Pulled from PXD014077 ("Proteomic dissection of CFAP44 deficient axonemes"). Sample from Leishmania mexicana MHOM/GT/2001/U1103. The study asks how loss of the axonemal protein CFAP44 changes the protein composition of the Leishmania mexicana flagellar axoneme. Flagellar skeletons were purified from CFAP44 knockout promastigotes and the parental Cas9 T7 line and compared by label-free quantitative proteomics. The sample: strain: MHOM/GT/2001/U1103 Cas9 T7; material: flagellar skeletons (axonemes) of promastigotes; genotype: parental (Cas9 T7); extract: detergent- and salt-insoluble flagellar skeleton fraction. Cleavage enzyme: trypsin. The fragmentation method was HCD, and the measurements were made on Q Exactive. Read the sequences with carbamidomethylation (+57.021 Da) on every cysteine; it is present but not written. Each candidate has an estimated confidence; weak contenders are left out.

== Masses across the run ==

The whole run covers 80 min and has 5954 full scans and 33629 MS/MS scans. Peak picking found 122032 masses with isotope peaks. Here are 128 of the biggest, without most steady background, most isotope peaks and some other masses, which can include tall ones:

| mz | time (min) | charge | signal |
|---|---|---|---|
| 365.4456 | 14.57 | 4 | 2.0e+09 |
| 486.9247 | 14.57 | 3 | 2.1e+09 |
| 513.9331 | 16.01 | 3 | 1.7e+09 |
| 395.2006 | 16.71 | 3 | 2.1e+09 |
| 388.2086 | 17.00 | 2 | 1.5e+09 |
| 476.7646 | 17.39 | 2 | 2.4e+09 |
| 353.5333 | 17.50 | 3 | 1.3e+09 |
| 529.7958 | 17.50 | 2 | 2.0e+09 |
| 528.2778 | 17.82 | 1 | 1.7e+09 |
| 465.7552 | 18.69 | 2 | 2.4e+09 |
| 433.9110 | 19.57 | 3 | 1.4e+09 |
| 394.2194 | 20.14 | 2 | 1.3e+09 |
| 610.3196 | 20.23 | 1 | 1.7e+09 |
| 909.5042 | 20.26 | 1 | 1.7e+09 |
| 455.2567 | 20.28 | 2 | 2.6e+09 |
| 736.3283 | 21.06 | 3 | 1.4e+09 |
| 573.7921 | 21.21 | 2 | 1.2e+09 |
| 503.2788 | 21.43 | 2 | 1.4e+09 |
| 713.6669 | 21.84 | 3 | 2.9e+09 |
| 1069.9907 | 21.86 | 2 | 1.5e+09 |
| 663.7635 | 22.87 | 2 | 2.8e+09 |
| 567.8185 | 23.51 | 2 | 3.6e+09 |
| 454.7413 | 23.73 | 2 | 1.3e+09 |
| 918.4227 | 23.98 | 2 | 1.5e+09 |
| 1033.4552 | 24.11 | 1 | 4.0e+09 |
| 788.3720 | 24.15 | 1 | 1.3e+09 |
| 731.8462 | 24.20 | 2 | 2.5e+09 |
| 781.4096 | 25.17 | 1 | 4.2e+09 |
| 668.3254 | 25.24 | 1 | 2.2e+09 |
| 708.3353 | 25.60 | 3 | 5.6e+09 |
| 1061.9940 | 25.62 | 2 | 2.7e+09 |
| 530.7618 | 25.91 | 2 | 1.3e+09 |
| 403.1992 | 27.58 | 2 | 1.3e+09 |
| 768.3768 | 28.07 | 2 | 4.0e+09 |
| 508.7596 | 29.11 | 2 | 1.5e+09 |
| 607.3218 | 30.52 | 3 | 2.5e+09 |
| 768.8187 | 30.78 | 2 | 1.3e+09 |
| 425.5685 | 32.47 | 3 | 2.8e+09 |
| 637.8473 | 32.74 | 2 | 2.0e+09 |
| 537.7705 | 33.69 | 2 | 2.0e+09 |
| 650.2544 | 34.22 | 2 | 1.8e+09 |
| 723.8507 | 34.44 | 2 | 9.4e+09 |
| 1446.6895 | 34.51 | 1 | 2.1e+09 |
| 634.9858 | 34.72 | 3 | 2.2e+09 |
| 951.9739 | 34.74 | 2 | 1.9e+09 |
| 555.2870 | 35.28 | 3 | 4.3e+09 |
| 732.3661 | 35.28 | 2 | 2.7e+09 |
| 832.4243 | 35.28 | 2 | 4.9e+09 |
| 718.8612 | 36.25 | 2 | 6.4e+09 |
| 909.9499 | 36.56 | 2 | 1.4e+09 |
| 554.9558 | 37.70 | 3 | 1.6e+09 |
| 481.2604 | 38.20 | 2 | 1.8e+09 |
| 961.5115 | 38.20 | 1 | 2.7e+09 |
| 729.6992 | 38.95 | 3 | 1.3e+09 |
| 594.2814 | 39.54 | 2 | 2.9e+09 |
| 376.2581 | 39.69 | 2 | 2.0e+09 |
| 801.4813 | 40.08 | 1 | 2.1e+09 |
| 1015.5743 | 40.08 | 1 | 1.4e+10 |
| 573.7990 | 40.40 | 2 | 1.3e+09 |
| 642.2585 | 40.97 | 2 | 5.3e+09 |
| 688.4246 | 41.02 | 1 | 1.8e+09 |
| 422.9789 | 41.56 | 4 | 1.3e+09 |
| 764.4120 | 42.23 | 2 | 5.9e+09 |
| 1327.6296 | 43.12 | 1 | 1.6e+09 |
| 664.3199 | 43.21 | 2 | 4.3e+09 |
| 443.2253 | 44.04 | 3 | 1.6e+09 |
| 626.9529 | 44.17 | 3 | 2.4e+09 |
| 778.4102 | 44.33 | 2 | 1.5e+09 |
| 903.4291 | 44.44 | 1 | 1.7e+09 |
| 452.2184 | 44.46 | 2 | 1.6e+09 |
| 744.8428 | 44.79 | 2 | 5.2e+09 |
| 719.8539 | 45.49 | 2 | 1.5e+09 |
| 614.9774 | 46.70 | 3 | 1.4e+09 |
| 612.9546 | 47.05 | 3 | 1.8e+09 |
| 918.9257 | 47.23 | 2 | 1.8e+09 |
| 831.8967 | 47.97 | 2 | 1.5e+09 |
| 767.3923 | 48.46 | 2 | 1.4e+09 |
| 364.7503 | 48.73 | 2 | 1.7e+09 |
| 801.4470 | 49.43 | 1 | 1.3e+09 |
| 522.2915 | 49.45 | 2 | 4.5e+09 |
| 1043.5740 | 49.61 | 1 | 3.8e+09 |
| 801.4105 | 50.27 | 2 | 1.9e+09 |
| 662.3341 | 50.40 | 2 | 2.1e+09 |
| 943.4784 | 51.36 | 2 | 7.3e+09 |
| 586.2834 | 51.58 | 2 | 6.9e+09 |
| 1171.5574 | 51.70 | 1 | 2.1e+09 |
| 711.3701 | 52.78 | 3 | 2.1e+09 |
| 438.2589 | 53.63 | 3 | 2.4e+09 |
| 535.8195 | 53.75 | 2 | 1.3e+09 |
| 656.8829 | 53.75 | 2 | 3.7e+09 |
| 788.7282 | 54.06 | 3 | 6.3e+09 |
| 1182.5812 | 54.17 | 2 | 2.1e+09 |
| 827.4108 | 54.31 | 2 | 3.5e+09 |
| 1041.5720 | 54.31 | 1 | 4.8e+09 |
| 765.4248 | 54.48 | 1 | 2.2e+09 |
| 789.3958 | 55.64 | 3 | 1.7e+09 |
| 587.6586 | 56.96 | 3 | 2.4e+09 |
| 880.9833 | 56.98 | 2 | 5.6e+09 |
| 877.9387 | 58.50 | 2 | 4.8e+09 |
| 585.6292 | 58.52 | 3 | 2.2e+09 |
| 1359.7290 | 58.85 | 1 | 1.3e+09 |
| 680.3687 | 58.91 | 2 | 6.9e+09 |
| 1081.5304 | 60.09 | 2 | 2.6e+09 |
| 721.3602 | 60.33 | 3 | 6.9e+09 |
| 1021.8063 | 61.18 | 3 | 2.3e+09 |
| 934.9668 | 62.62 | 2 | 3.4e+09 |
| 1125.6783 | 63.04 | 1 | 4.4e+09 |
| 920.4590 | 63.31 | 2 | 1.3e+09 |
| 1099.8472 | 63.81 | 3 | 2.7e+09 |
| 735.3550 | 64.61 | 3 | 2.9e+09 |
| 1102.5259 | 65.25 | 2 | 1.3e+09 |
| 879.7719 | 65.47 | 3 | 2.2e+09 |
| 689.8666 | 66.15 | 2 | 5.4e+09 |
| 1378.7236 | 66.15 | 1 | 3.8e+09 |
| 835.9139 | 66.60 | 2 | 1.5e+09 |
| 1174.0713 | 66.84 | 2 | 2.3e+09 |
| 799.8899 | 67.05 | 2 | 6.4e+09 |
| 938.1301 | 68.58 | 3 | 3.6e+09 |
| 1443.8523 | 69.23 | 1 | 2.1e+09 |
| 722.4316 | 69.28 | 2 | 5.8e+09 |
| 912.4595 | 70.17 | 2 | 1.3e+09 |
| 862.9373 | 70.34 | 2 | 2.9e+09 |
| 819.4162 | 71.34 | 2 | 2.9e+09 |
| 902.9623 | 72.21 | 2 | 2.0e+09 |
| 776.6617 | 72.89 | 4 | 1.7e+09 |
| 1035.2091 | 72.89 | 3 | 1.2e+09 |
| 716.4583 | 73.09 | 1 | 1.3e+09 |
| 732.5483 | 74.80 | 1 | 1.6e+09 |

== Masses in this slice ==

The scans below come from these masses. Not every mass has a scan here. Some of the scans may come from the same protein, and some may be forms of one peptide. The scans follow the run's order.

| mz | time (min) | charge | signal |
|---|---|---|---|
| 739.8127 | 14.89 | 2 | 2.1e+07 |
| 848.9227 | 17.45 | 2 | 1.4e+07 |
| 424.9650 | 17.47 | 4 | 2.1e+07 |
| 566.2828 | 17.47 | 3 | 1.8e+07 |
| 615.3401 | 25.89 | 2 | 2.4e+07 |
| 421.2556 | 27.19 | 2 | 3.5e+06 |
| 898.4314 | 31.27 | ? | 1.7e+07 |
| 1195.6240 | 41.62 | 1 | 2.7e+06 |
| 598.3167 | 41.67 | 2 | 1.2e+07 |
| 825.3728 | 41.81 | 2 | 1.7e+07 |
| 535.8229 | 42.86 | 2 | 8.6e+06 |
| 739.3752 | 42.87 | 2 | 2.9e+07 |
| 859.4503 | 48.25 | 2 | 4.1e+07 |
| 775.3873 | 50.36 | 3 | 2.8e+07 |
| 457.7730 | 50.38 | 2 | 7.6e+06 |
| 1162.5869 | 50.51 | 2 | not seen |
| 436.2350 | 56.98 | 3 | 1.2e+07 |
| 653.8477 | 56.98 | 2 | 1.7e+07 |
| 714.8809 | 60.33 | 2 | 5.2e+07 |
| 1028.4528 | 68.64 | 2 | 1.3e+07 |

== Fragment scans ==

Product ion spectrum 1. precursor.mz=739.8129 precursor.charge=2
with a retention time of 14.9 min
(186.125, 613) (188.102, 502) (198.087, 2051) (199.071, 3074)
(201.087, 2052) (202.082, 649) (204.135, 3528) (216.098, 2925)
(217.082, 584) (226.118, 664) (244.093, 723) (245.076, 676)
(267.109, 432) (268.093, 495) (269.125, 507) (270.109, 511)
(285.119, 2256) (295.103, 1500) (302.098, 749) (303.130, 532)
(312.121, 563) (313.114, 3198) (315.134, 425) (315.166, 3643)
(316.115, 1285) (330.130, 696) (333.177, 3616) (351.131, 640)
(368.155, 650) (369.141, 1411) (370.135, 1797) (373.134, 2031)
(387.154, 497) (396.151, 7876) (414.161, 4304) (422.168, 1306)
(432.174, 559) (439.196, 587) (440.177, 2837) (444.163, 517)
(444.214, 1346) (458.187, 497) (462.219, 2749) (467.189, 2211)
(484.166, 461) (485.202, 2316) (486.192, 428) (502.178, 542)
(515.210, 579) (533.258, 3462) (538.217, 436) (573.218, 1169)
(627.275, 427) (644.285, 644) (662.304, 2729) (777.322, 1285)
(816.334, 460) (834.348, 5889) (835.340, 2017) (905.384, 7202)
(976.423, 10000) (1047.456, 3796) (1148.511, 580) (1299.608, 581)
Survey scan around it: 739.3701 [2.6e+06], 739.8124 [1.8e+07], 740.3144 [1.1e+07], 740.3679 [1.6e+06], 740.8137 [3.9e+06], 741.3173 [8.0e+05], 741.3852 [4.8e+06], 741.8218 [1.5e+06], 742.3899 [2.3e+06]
Match: ESNTAAAGDEAEEGK (99%)
Protein: Cytoplasmic dynein 2 heavy chain 1 (LMXM_27_1750, E9AZ75)
Explained peaks: y2 (204.135), y3 (333.177), y4 (462.219), y5 (533.258), y6 (662.304), y7 (777.322), y8 (834.348), y9 (905.384), y10 (976.423), y11 (1047.456), y12 (1148.511), b2 (217.082), b4 (432.174), y2-H2O (186.125), y3-H2O (315.166), y4-H2O (444.214), y6-H2O (644.285), y8-H2O (816.334), b2-H2O (199.071), b3-H2O (313.114), b4-H2O (414.161), b5-H2O (485.202), b7-H2O (627.275), a3 (303.130), int. NT-CO (188.102), int. NT-H2O (198.087), int. EA (201.087), int. SN (202.082), int. NT (216.098), int. AGD (244.093), int. DE (245.076), int. GDE (302.098), int. EAE-H2O (312.121), int. DEA (316.115), int. EAE (330.130), int. AGDE (373.134), int. AEEG (387.154)

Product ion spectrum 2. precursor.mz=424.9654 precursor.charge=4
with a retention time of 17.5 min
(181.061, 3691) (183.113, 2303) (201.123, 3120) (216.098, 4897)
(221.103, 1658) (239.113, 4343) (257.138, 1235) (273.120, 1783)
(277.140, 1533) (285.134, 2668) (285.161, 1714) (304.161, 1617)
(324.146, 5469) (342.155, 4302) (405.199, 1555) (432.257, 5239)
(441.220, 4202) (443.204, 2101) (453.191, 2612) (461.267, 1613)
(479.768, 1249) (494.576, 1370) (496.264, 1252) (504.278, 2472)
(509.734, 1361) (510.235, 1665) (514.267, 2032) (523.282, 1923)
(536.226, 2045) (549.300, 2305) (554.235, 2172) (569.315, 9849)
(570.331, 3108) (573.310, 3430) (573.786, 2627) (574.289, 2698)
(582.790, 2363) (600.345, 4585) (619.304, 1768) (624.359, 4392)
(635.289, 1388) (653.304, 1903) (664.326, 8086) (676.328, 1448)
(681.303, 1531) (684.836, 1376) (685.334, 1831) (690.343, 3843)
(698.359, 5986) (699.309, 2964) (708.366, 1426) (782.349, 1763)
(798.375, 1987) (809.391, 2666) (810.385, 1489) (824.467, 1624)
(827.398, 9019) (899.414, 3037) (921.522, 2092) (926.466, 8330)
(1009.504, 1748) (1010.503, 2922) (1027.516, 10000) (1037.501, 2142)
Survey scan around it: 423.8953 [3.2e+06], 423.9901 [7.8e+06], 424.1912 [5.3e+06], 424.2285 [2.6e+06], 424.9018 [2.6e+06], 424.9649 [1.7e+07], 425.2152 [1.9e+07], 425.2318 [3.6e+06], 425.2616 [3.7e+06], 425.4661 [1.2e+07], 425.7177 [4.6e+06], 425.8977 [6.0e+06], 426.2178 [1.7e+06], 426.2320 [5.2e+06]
Match: ISQGFHTVEEHREK (99%)
Protein: Cytoplasmic dynein 2 heavy chain 1 (LMXM_27_1750, E9AZ75)
Explained peaks: y3 (432.257), y4 (569.315), y4^2+ (285.161), y5 (698.359), y6 (827.398), y7 (926.466), y8 (1027.516), y8^2+ (514.267), y9^2+ (582.790), y11^2+ (684.836), b2 (201.123), y6-H2O (809.391), y6-H2O^2+ (405.199), y8-H2O (1009.504), y9-H2O^2+ (573.786), y11-NH3^2+ (676.328), b2-H2O (183.113), b6-NH3 (653.304), int. SQ (216.098), int. HT-H2O (221.103), int. HT (239.113), int. FH-CO (257.138), int. SQG (273.120), int. FH (285.134), int. GFH (342.155), int. GFHT (443.204), y9-H2O^2+ M+1 (574.289), y11^2+ M+1 (685.334)

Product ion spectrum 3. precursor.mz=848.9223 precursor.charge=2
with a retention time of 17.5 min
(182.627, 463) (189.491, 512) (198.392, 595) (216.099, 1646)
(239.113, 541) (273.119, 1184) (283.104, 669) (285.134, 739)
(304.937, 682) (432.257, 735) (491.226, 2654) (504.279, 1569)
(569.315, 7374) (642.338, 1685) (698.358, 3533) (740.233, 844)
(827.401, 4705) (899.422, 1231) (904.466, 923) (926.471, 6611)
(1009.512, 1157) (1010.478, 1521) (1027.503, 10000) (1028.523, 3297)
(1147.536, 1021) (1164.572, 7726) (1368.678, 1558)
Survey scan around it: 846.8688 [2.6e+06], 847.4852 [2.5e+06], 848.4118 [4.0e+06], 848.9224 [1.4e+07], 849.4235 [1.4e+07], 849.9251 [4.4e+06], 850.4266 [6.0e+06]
The same neutral mass as scan 2, at another charge and at about the same time. The peaks in common include scan 2's y3, y4, y5, y6 and y7.
Match: ISQGFHTVEEHREK (99%)
Protein: Cytoplasmic dynein 2 heavy chain 1 (LMXM_27_1750, E9AZ75)
Explained peaks: y3 (432.257), y4 (569.315), y5 (698.358), y6 (827.401), y7 (926.471), y9 (1164.572), y11 (1368.678), y8-H2O (1009.512), int. SQ (216.099), int. HT (239.113), int. SQG (273.119), int. FH (285.134)

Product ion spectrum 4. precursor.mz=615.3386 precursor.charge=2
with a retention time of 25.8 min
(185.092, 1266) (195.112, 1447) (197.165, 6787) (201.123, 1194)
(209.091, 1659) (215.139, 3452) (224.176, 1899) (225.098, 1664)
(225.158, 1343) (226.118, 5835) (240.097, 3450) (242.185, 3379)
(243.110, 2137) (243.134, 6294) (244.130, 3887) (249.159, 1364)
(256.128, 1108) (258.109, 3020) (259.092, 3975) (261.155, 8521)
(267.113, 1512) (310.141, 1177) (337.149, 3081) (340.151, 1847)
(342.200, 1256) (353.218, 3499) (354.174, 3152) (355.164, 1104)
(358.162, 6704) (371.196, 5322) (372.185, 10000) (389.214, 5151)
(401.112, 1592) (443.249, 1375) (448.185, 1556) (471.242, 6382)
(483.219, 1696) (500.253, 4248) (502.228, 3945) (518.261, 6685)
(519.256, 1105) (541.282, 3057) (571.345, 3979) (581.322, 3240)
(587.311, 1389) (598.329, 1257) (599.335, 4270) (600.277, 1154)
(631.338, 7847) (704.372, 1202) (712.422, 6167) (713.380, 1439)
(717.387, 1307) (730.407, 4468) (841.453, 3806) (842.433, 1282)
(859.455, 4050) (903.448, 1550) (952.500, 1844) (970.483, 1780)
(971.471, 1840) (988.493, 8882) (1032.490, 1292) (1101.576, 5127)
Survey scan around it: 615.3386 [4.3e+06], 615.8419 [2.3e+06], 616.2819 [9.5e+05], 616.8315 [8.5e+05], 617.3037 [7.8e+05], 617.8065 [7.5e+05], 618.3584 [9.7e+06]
Match: KLEEVLEQNK (99%)
Protein: Cytoplasmic dynein 2 heavy chain 1 (LMXM_27_1750, E9AZ75)
Explained peaks: y2 (261.155), y3 (389.214), y4 (518.261), y5 (631.338), y6 (730.407), y7 (859.455), y8 (988.493), y9 (1101.576), b2 (242.185), b5 (599.335), b6 (712.422), b7 (841.453), y2-NH3 (244.130), y3-NH3 (372.185), y4-H2O (500.253), y6-NH3 (713.380), y7-NH3 (842.433), y8-H2O (970.483), y8-NH3 (971.471), b2-H2O (224.176), b2-NH3 (225.158), b3-H2O (353.218), b5-H2O (581.322), b8-NH3 (952.500), a5 (571.345), int. LE-CO (215.139), int. EQ-H2O (240.097), int. QN (243.110), int. LE (243.134), int. EQ (258.109), int. EE (259.092), int. EEV-H2O (340.151), int. EVL (342.200), int. EEV (358.162), int. LEEV (471.242)

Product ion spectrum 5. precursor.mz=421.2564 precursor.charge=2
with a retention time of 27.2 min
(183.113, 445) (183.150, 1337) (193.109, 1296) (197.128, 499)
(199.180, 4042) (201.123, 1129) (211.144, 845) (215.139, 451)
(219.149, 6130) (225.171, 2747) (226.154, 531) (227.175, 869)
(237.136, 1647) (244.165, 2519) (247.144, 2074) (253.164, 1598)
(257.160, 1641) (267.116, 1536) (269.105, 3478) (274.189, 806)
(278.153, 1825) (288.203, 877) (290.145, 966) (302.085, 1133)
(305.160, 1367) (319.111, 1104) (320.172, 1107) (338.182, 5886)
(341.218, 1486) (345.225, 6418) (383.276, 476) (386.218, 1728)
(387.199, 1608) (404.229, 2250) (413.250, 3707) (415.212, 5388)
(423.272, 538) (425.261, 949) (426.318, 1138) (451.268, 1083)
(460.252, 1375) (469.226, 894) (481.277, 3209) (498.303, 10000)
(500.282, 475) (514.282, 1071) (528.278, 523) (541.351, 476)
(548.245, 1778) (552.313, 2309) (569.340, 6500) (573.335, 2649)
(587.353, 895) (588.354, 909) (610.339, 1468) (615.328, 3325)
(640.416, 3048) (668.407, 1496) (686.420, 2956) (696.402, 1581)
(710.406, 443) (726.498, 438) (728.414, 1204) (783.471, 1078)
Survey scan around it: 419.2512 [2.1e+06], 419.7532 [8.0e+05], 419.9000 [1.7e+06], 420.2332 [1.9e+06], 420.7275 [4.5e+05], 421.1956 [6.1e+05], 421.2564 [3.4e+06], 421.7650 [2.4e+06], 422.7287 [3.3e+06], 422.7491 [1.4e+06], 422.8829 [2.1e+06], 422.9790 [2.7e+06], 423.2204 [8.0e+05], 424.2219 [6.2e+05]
Match: ILTVHMK (80%) or none of these (20%)
Protein: Cytoplasmic dynein 2 heavy chain 1 (LMXM_27_1750, E9AZ75), if the peptide is right
Explained peaks: y2 (278.153), y3 (415.212), y4 (514.282), y5 (615.328), y6 (728.414), b2 (227.175), y6-H2O (710.406), a2 (199.180)

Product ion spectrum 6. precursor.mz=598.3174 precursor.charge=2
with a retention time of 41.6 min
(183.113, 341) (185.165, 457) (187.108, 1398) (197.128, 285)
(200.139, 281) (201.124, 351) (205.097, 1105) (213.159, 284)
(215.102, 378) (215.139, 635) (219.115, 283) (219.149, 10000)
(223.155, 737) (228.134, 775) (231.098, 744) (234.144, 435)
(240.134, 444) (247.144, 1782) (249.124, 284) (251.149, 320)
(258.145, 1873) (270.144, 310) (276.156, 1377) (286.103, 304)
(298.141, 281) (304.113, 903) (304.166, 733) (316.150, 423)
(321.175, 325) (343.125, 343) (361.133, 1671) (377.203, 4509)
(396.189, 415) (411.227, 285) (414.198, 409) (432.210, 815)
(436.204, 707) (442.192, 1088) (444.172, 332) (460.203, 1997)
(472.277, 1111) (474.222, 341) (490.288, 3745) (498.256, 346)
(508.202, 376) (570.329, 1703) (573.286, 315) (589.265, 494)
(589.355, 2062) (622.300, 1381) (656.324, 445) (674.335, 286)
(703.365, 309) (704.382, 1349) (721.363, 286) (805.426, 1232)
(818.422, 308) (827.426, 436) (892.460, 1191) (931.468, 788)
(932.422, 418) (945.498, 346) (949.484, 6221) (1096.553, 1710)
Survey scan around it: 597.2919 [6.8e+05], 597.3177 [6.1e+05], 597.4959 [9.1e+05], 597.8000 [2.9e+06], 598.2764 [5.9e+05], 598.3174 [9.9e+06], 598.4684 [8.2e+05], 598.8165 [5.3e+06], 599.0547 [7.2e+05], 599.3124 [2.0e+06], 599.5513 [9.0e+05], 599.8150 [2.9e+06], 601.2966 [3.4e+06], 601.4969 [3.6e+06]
Match: VFGSTDVLTEK (99%)
Protein: Cytoplasmic dynein 2 heavy chain 1 (LMXM_27_1750, E9AZ75)
Explained peaks: y2 (276.156), y3 (377.203), y4 (490.288), y5 (589.355), y6 (704.382), y7 (805.426), y8 (892.460), y9 (949.484), y10 (1096.553), b2 (247.144), b3 (304.166), y2-H2O (258.145), y4-H2O (472.277), y9-H2O (931.468), b6-H2O (589.265), a2 (219.149), int. VL-CO (185.165), int. DV-CO (187.108), int. LT-H2O (197.128), int. FG (205.097), int. VL (213.159), int. DV (215.102), int. LT (215.139), int. TE (231.098), int. STD-H2O (286.103), int. TDV-H2O (298.141), int. STD (304.113), int. TDV (316.150), int. GSTD (361.133)

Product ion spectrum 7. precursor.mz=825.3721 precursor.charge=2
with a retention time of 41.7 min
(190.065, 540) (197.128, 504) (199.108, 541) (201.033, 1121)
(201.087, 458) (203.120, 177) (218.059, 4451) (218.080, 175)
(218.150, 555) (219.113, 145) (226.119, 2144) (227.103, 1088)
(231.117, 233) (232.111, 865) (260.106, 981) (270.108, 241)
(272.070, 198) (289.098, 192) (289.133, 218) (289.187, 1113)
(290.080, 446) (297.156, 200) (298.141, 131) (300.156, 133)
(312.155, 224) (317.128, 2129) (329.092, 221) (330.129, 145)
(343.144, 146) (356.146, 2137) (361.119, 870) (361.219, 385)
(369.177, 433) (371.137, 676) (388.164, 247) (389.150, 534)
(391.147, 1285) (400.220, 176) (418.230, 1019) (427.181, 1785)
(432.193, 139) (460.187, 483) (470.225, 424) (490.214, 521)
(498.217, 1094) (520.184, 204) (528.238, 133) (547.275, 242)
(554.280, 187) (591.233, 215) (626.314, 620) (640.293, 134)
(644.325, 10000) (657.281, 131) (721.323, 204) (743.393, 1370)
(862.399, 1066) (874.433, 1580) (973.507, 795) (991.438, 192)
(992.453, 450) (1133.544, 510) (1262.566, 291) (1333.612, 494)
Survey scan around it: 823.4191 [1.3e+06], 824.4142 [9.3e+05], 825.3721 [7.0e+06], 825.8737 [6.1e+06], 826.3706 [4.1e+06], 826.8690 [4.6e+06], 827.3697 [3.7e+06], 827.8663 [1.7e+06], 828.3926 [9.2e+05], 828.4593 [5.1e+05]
Match: GCVAECVMVPEEAAK (99%)
Protein: Cytoplasmic dynein 2 heavy chain 1 (LMXM_27_1750, E9AZ75)
Explained peaks: y2 (218.150), y3 (289.187), y4 (418.230), y5 (547.275), y6 (644.325), y7 (743.393), y8 (874.433), y9 (973.507), y11 (1262.566), y12 (1333.612), b2 (218.059), b3 (317.128), b4 (388.164), y4-H2O (400.220), y6-H2O (626.314), a2 (190.065), a3 (289.133), int. VP (197.128), int. PE-CO (199.108), int. AE (201.087), int. VM-CO (203.120), int. PE (227.103), int. VM (231.117), int. CV-CO (232.111), int. CV (260.106), int. EC-H2O (272.070), int. EC (290.080), int. VAE (300.156), int. EEA (330.129), int. PEE (356.146), int. AEC (361.119), int. ECV-H2O (371.137), int. ECV (389.150), int. CVM (391.147), int. PEEA (427.181), int. CVAE (460.187), int. CVMV (490.214), int. PEEAA (498.217)

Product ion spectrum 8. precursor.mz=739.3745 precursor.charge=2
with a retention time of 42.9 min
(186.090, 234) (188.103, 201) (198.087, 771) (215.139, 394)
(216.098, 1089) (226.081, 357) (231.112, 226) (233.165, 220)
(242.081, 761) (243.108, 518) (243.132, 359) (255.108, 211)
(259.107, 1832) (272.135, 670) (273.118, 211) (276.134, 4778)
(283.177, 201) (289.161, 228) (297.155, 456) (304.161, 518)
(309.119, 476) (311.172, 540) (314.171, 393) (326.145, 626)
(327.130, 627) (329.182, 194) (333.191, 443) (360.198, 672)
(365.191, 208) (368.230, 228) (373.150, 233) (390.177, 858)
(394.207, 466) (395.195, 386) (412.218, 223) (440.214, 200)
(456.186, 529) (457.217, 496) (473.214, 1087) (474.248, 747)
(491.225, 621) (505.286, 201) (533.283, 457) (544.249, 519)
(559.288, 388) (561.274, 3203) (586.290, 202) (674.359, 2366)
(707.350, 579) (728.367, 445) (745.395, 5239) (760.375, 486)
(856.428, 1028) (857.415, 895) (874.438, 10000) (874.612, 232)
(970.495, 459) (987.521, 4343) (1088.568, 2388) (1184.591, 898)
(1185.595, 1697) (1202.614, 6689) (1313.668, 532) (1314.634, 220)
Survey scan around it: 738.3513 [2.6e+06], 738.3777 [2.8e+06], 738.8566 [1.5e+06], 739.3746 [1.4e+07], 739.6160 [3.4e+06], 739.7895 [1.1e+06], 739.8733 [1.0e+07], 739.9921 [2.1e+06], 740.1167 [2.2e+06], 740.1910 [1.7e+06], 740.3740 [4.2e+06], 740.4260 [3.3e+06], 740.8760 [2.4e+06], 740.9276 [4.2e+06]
Match: FQNTIEALSNANR (99%)
Protein: Cytoplasmic dynein 2 heavy chain 1 (LMXM_27_1750, E9AZ75)
Explained peaks: y2 (289.161), y3 (360.198), y5 (561.274), y6 (674.359), y7 (745.395), y8 (874.438), y9 (987.521), y10 (1088.568), y11 (1202.614), b2 (276.134), b3 (390.177), b4 (491.225), y2-NH3 (272.135), y4-NH3 (457.217), y5-NH3 (544.249), y7-NH3 (728.367), y8-H2O (856.428), y8-NH3 (857.415), y9-NH3 (970.495), y11-H2O (1184.591), y11-NH3 (1185.595), b2-NH3 (259.107), b3-NH3 (373.150), b4-H2O (473.214), int. NT-CO (188.103), int. NT-H2O (198.087), int. TI (215.139), int. NT (216.098), int. QN (243.108), int. IE (243.132), int. SNA-H2O (255.108), int. SNA (273.118), int. NTI-H2O (311.172), int. IEA (314.171), int. NTI (329.182)

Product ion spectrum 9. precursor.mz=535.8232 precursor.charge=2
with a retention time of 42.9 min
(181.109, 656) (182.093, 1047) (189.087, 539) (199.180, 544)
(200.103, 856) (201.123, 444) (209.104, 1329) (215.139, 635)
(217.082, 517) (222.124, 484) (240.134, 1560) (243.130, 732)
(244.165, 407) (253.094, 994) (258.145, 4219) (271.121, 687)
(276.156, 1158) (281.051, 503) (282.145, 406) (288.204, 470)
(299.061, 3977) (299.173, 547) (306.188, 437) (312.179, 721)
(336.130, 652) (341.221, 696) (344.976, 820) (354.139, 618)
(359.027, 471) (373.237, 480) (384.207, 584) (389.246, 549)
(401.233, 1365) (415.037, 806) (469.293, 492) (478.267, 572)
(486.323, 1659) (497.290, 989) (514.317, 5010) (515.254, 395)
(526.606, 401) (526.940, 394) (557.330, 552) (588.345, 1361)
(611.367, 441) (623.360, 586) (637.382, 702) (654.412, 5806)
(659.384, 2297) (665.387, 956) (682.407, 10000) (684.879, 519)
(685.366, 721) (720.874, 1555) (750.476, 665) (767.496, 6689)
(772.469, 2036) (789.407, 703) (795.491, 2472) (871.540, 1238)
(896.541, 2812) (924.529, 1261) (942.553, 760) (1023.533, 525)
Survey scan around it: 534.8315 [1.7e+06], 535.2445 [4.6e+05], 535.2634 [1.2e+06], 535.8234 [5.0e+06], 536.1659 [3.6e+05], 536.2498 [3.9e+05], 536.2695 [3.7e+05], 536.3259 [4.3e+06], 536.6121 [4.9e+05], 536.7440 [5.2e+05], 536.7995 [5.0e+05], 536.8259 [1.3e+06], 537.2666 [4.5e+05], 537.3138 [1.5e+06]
Match: RMLLPAIEK (99%)
Protein: Cytoplasmic dynein 2 heavy chain 1 (LMXM_27_1750, E9AZ75)
Explained peaks: y2 (276.156), y5 (557.330), b3 (401.233), b4 (514.317), b5 (611.367), b5^2+ (306.188), b6 (682.407), b7 (795.491), b8 (924.529), y2-H2O (258.145), b2-NH3 (271.121), b3-NH3 (384.207), b4-NH3 (497.290), b6-NH3 (665.387), a3 (373.237), a4 (486.323), a6 (654.412), a7 (767.496), a8 (896.541)

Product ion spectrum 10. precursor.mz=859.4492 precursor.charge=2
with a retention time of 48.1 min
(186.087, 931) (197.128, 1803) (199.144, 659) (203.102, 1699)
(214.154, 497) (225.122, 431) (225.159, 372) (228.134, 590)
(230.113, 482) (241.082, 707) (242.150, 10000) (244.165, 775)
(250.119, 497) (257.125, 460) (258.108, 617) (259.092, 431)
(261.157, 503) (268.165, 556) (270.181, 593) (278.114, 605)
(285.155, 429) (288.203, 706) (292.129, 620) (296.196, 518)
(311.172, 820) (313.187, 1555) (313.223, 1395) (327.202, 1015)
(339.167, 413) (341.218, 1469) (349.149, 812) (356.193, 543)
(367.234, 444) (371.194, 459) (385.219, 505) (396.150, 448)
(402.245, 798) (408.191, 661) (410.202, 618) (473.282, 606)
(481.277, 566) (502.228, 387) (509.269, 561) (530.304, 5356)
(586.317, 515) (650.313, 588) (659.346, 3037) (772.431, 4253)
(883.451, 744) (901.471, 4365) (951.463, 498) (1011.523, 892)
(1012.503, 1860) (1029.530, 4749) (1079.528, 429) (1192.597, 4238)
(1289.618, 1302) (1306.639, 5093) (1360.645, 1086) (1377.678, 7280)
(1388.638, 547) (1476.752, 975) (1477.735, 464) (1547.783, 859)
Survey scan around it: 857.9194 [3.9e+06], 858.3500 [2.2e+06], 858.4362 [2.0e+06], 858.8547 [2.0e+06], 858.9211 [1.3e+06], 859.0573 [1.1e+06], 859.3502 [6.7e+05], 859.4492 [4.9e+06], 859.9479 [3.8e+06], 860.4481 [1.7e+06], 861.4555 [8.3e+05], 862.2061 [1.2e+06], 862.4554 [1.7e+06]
Match: AVAVANYQELEGANLR (99%)
Protein: Cytoplasmic dynein 2 heavy chain 1 (LMXM_27_1750, E9AZ75)
Explained peaks: y2 (288.203), y3 (402.245), y4 (473.282), y5 (530.304), y6 (659.346), y7 (772.431), y8 (901.471), y9 (1029.530), y10 (1192.597), y11 (1306.639), y12 (1377.678), y13 (1476.752), y14 (1547.783), b3 (242.150), b4 (341.218), y3-NH3 (385.219), y9-H2O (1011.523), y9-NH3 (1012.503), y11-NH3 (1289.618), y12-NH3 (1360.645), b6-NH3 (509.269), a3 (214.154), a4 (313.223), int. AN (186.087), int. NL (228.134), int. QE-CO (230.113), int. NY-CO (250.119), int. QE (258.108), int. VAV (270.181), int. NY (278.114), int. VAN (285.155), int. YQ (292.129), int. ANY (349.149), int. AVAN (356.193), int. QEL (371.194)

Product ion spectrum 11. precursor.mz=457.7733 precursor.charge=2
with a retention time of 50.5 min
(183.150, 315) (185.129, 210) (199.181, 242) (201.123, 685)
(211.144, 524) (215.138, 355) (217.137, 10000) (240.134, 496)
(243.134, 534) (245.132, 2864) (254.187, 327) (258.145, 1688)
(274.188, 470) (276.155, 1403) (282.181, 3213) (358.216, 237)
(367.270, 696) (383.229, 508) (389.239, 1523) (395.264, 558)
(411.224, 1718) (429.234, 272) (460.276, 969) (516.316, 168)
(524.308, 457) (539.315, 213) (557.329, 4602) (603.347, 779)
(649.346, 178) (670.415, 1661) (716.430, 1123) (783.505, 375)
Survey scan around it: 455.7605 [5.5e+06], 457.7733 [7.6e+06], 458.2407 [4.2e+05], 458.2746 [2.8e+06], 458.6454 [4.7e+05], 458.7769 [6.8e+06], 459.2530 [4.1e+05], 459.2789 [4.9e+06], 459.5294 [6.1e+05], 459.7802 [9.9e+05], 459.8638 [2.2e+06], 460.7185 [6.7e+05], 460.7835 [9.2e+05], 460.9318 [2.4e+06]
Relative to scan 9, this peptide measures about 156.10 Da lighter. Recurring here: scan 9's y2 and y5. Shifted by that mass: scan 9's b3 to 245.132 (b2 here), b4 to 358.216 (b3 here).
Match: MLLPAIEK (99%)
Protein: Cytoplasmic dynein 2 heavy chain 1 (LMXM_27_1750, E9AZ75)
Explained peaks: y2 (276.155), y3 (389.239), y4 (460.276), y5 (557.329), y6 (670.415), b2 (245.132), b3 (358.216), y2-H2O (258.145), y5-H2O (539.315), a2 (217.137), int. LP-CO (183.150), int. AI (185.129), int. LP (211.144), int. IE-CO (215.138), int. IE (243.134), int. LPA (282.181), int. LLPA (395.264), int. PAIE (411.224)

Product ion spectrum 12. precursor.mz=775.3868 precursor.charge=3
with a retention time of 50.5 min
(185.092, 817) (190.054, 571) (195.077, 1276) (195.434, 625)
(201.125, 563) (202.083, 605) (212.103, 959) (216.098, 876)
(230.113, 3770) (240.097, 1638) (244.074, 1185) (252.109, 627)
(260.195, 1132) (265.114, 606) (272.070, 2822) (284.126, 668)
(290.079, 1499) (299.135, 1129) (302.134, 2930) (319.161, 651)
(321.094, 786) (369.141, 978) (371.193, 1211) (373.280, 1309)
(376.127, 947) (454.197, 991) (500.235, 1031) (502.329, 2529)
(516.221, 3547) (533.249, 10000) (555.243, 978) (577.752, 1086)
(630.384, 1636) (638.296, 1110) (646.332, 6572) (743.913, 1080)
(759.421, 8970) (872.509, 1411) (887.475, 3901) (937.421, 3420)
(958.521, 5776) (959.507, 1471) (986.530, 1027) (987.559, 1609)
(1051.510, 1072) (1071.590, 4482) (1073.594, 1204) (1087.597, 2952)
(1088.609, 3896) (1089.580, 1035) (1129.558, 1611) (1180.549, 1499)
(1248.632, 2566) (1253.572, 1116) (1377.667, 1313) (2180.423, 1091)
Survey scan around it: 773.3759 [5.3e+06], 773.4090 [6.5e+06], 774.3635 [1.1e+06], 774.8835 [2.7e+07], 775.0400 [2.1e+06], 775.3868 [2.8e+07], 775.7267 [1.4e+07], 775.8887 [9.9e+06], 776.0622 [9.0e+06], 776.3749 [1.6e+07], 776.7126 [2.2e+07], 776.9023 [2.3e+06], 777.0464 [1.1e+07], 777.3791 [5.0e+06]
Match: TQQCVANHNTVIAQILPCTR (90%)
Protein: Cytoplasmic dynein 2 heavy chain 1 (LMXM_27_1750, E9AZ75)
Explained peaks: y4 (533.249), y5 (646.332), y6 (759.421), y7 (887.475), y8 (958.521), y9 (1071.590), b2 (230.113), b10^2+ (577.752), b11 (1253.572), y4-NH3 (516.221), b2-H2O (212.103), int. TV (201.125), int. NT (216.098), int. NH (252.109)

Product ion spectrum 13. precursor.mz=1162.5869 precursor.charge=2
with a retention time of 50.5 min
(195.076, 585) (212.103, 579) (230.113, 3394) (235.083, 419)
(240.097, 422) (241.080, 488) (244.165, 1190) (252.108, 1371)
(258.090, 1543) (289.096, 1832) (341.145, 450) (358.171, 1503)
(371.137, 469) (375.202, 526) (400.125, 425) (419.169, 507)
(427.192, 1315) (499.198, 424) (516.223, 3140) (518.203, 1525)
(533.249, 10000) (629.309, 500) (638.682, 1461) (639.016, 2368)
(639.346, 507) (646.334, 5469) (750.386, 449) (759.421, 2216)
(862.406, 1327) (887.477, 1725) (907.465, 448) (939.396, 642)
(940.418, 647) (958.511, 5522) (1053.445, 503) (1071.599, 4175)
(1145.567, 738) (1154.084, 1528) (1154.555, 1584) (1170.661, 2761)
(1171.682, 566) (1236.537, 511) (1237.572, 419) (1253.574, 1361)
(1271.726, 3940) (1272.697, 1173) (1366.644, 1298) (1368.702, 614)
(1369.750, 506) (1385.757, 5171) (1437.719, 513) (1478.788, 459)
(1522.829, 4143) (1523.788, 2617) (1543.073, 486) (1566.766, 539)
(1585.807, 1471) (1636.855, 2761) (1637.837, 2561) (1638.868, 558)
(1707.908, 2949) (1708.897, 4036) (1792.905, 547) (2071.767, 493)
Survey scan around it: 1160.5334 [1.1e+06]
The same neutral mass as scan 12, in a different charge state and at about the same time. The peaks in common include that scan's b2, b11, y4, y5, y6, y7, y8 and y9.
Match: TQQCVANHNTVIAQILPCTR (99%)
Protein: Cytoplasmic dynein 2 heavy chain 1 (LMXM_27_1750, E9AZ75)
Explained peaks: y4 (533.249), y5 (646.334), y6 (759.421), y7 (887.477), y8 (958.511), y9 (1071.599), y10 (1170.661), y11 (1271.726), y12 (1385.757), y13 (1522.829), y14 (1636.855), y15 (1707.908), b2 (230.113), b3 (358.171), b4 (518.203), b8 (939.396), b9 (1053.445), b11 (1253.574), b12 (1366.644), y3-NH3 (419.169), y4-NH3 (516.223), y5-NH3 (629.309), b2-H2O (212.103), b3-NH3 (341.145), b11-NH3 (1236.537), precursor-NH3^2+ (1154.084), int. NH (252.108), int. PC (258.090), int. QC (289.096)

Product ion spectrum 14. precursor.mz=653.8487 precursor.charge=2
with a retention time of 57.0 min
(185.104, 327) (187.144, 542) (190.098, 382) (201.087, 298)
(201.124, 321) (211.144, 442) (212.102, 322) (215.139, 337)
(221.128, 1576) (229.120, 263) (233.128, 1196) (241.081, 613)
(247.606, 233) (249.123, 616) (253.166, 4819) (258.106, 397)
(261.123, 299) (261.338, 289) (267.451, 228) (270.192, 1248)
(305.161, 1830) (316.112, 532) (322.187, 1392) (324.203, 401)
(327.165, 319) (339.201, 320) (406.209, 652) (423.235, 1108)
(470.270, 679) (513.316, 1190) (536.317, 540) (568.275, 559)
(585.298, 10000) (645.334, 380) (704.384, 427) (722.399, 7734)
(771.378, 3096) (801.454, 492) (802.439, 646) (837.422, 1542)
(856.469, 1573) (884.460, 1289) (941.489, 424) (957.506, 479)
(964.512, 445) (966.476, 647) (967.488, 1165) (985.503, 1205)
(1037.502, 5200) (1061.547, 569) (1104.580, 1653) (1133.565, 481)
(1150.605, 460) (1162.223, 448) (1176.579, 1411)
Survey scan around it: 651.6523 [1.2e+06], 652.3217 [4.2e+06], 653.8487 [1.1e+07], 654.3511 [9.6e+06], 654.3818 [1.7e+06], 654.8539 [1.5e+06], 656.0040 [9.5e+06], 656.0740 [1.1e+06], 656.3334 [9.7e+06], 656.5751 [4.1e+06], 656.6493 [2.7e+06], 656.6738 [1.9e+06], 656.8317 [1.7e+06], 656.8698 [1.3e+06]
Match: LRAEDWLTFR (99%)
Protein: Cytoplasmic dynein 2 heavy chain 1 (LMXM_27_1750, E9AZ75)
Explained peaks: y2 (322.187), y3 (423.235), y4 (536.317), y5 (722.399), y6 (837.422), y7 (966.476), y8 (1037.502), b2 (270.192), b4 (470.270), b5 (585.298), b6 (771.378), b7 (884.460), b8 (985.503), y2-NH3 (305.161), y3-NH3 (406.209), y5-H2O (704.384), y9-NH3 (1176.579), b2-NH3 (253.166), b3-NH3 (324.203), b5-NH3 (568.275), b8-H2O (967.488), a7 (856.469), precursor-NH3^2+ (645.334), int. LT-CO (187.144), int. AE (201.087), int. LT (215.139), int. TF-CO (221.128), int. TF (249.123), int. AED (316.112)

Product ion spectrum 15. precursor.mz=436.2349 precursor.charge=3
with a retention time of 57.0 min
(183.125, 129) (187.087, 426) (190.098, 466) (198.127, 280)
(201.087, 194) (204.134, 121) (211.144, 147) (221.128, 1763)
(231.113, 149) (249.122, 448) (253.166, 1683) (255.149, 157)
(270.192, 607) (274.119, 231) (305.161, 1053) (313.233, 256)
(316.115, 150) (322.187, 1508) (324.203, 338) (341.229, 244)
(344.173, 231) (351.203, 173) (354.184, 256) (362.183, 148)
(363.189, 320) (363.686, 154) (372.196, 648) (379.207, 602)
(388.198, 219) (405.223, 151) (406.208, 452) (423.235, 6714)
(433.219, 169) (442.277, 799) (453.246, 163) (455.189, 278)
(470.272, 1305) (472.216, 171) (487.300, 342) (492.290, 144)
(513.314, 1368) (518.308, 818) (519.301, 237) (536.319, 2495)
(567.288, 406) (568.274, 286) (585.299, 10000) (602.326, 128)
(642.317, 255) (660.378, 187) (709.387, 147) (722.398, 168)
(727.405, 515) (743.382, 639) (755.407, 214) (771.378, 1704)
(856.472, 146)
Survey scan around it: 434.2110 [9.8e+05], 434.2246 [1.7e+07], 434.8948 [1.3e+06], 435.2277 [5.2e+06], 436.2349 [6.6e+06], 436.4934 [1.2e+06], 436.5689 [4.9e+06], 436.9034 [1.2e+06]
Same neutral mass as scan 14, in a different charge state and at about the same time. Shared peaks include scan 14's b2, b4, b5, b6, y2, y3, y4 and y5.
Match: LRAEDWLTFR (99%)
Protein: Cytoplasmic dynein 2 heavy chain 1 (LMXM_27_1750, E9AZ75)
Explained peaks: y2 (322.187), y3 (423.235), y4 (536.319), y5 (722.398), b2 (270.192), b3 (341.229), b4 (470.272), b5 (585.299), b6 (771.378), y2-NH3 (305.161), y3-H2O (405.223), y3-NH3 (406.208), y4-H2O (518.308), b2-NH3 (253.166), b3-NH3 (324.203), b4-NH3 (453.246), b5-H2O (567.288), b5-NH3 (568.274), a3 (313.233), a4 (442.277), a6 (743.382), int. AE (201.087), int. TF-CO (221.128), int. TF-H2O (231.113), int. TF (249.122), int. AED (316.115), int. RAED (472.216)

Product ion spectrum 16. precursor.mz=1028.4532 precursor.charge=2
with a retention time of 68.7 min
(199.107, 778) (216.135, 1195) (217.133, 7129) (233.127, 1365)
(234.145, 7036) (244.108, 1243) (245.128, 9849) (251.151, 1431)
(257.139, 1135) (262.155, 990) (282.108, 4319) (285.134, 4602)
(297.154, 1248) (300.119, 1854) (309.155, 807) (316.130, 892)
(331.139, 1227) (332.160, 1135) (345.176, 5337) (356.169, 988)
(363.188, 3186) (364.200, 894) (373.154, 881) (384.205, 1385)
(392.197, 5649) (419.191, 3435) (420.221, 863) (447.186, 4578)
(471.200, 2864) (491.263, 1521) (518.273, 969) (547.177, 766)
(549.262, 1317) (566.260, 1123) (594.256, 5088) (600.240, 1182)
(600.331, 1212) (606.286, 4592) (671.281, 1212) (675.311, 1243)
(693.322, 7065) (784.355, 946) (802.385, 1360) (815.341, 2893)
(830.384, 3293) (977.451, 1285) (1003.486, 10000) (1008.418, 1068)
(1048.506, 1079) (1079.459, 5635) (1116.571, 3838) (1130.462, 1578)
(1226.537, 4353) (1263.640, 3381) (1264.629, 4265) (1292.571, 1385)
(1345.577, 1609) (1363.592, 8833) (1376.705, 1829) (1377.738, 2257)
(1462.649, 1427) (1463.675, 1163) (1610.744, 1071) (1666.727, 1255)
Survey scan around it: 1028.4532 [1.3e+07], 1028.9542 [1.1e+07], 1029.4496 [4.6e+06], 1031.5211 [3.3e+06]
Match: DSPFFVHFADEASGWESK (90%)
Protein: Cytoplasmic dynein 2 heavy chain 1 (LMXM_27_1750, E9AZ75)
Explained peaks: y2 (234.145), y3 (363.188), y4 (549.262), y5 (606.286), y9 (1008.418), y10 (1079.459), y11 (1226.537), y13 (1462.649), b3 (300.119), b4 (447.186), b5 (594.256), b6 (693.322), b7 (830.384), b8 (977.451), b11 (1292.571), b12 (1363.592), y2-H2O (216.135), y3-H2O (345.176), b3-H2O (282.108), b6-H2O (675.311), b12-H2O (1345.577), a4 (419.191), a5 (566.260), a7 (802.385), int. PF-CO (217.133), int. GW (244.108), int. PF (245.128), int. HF-CO (257.139), int. HF (285.134), int. WE (316.130), int. SGW (331.139), int. SPF (332.160), int. HFA (356.169), int. FVH (384.205), int. PFF (392.197), int. HFAD (471.200), int. PFFV (491.263)

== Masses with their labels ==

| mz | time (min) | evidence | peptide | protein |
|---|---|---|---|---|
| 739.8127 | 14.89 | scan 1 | ESNTAAAGDEAEEGK | Cytoplasmic dynein 2 heavy chain 1 (E9AZ75) |
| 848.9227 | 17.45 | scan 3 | ISQGFHTVEEHREK | Cytoplasmic dynein 2 heavy chain 1 (E9AZ75) |
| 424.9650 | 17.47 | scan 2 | ISQGFHTVEEHREK | Cytoplasmic dynein 2 heavy chain 1 (E9AZ75) |
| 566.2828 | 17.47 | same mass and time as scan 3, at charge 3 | ISQGFHTVEEHREK | Cytoplasmic dynein 2 heavy chain 1 (E9AZ75) |
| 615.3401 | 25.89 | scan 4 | KLEEVLEQNK | Cytoplasmic dynein 2 heavy chain 1 (E9AZ75) |
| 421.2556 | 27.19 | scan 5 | ILTVHMK (uncertain) | Cytoplasmic dynein 2 heavy chain 1 (E9AZ75), if the peptide is right |
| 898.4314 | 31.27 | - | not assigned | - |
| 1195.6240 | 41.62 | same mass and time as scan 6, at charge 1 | VFGSTDVLTEK | Cytoplasmic dynein 2 heavy chain 1 (E9AZ75) |
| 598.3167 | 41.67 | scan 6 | VFGSTDVLTEK | Cytoplasmic dynein 2 heavy chain 1 (E9AZ75) |
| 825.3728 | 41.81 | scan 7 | GCVAECVMVPEEAAK | Cytoplasmic dynein 2 heavy chain 1 (E9AZ75) |
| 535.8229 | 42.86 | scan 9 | RMLLPAIEK | Cytoplasmic dynein 2 heavy chain 1 (E9AZ75) |
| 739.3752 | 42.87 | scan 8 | FQNTIEALSNANR | Cytoplasmic dynein 2 heavy chain 1 (E9AZ75) |
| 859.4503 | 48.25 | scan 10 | AVAVANYQELEGANLR | Cytoplasmic dynein 2 heavy chain 1 (E9AZ75) |
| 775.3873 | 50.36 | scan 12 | TQQCVANHNTVIAQILPCTR | Cytoplasmic dynein 2 heavy chain 1 (E9AZ75) |
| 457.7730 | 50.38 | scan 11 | MLLPAIEK | Cytoplasmic dynein 2 heavy chain 1 (E9AZ75) |
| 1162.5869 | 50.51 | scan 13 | TQQCVANHNTVIAQILPCTR | Cytoplasmic dynein 2 heavy chain 1 (E9AZ75) |
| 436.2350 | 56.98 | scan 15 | LRAEDWLTFR | Cytoplasmic dynein 2 heavy chain 1 (E9AZ75) |
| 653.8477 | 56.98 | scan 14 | LRAEDWLTFR | Cytoplasmic dynein 2 heavy chain 1 (E9AZ75) |
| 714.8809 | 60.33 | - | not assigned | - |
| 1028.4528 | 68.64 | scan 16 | DSPFFVHFADEASGWESK | Cytoplasmic dynein 2 heavy chain 1 (E9AZ75) |

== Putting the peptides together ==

- Scans 1, 2, 3, 4, 6, 7, 8, 9, 10, 11, 12, 13, 14, 15 and 16: 12 peptides of Cytoplasmic dynein 2 heavy chain 1 (LMXM_27_1750, E9AZ75). These scans cover residues 560-585, 724-752, 766-794, 997-1010, 1101-1110, 1259-1268, 1290-1304 and 1460-1477 of its 4470 residues. Scan 5 may belong here too.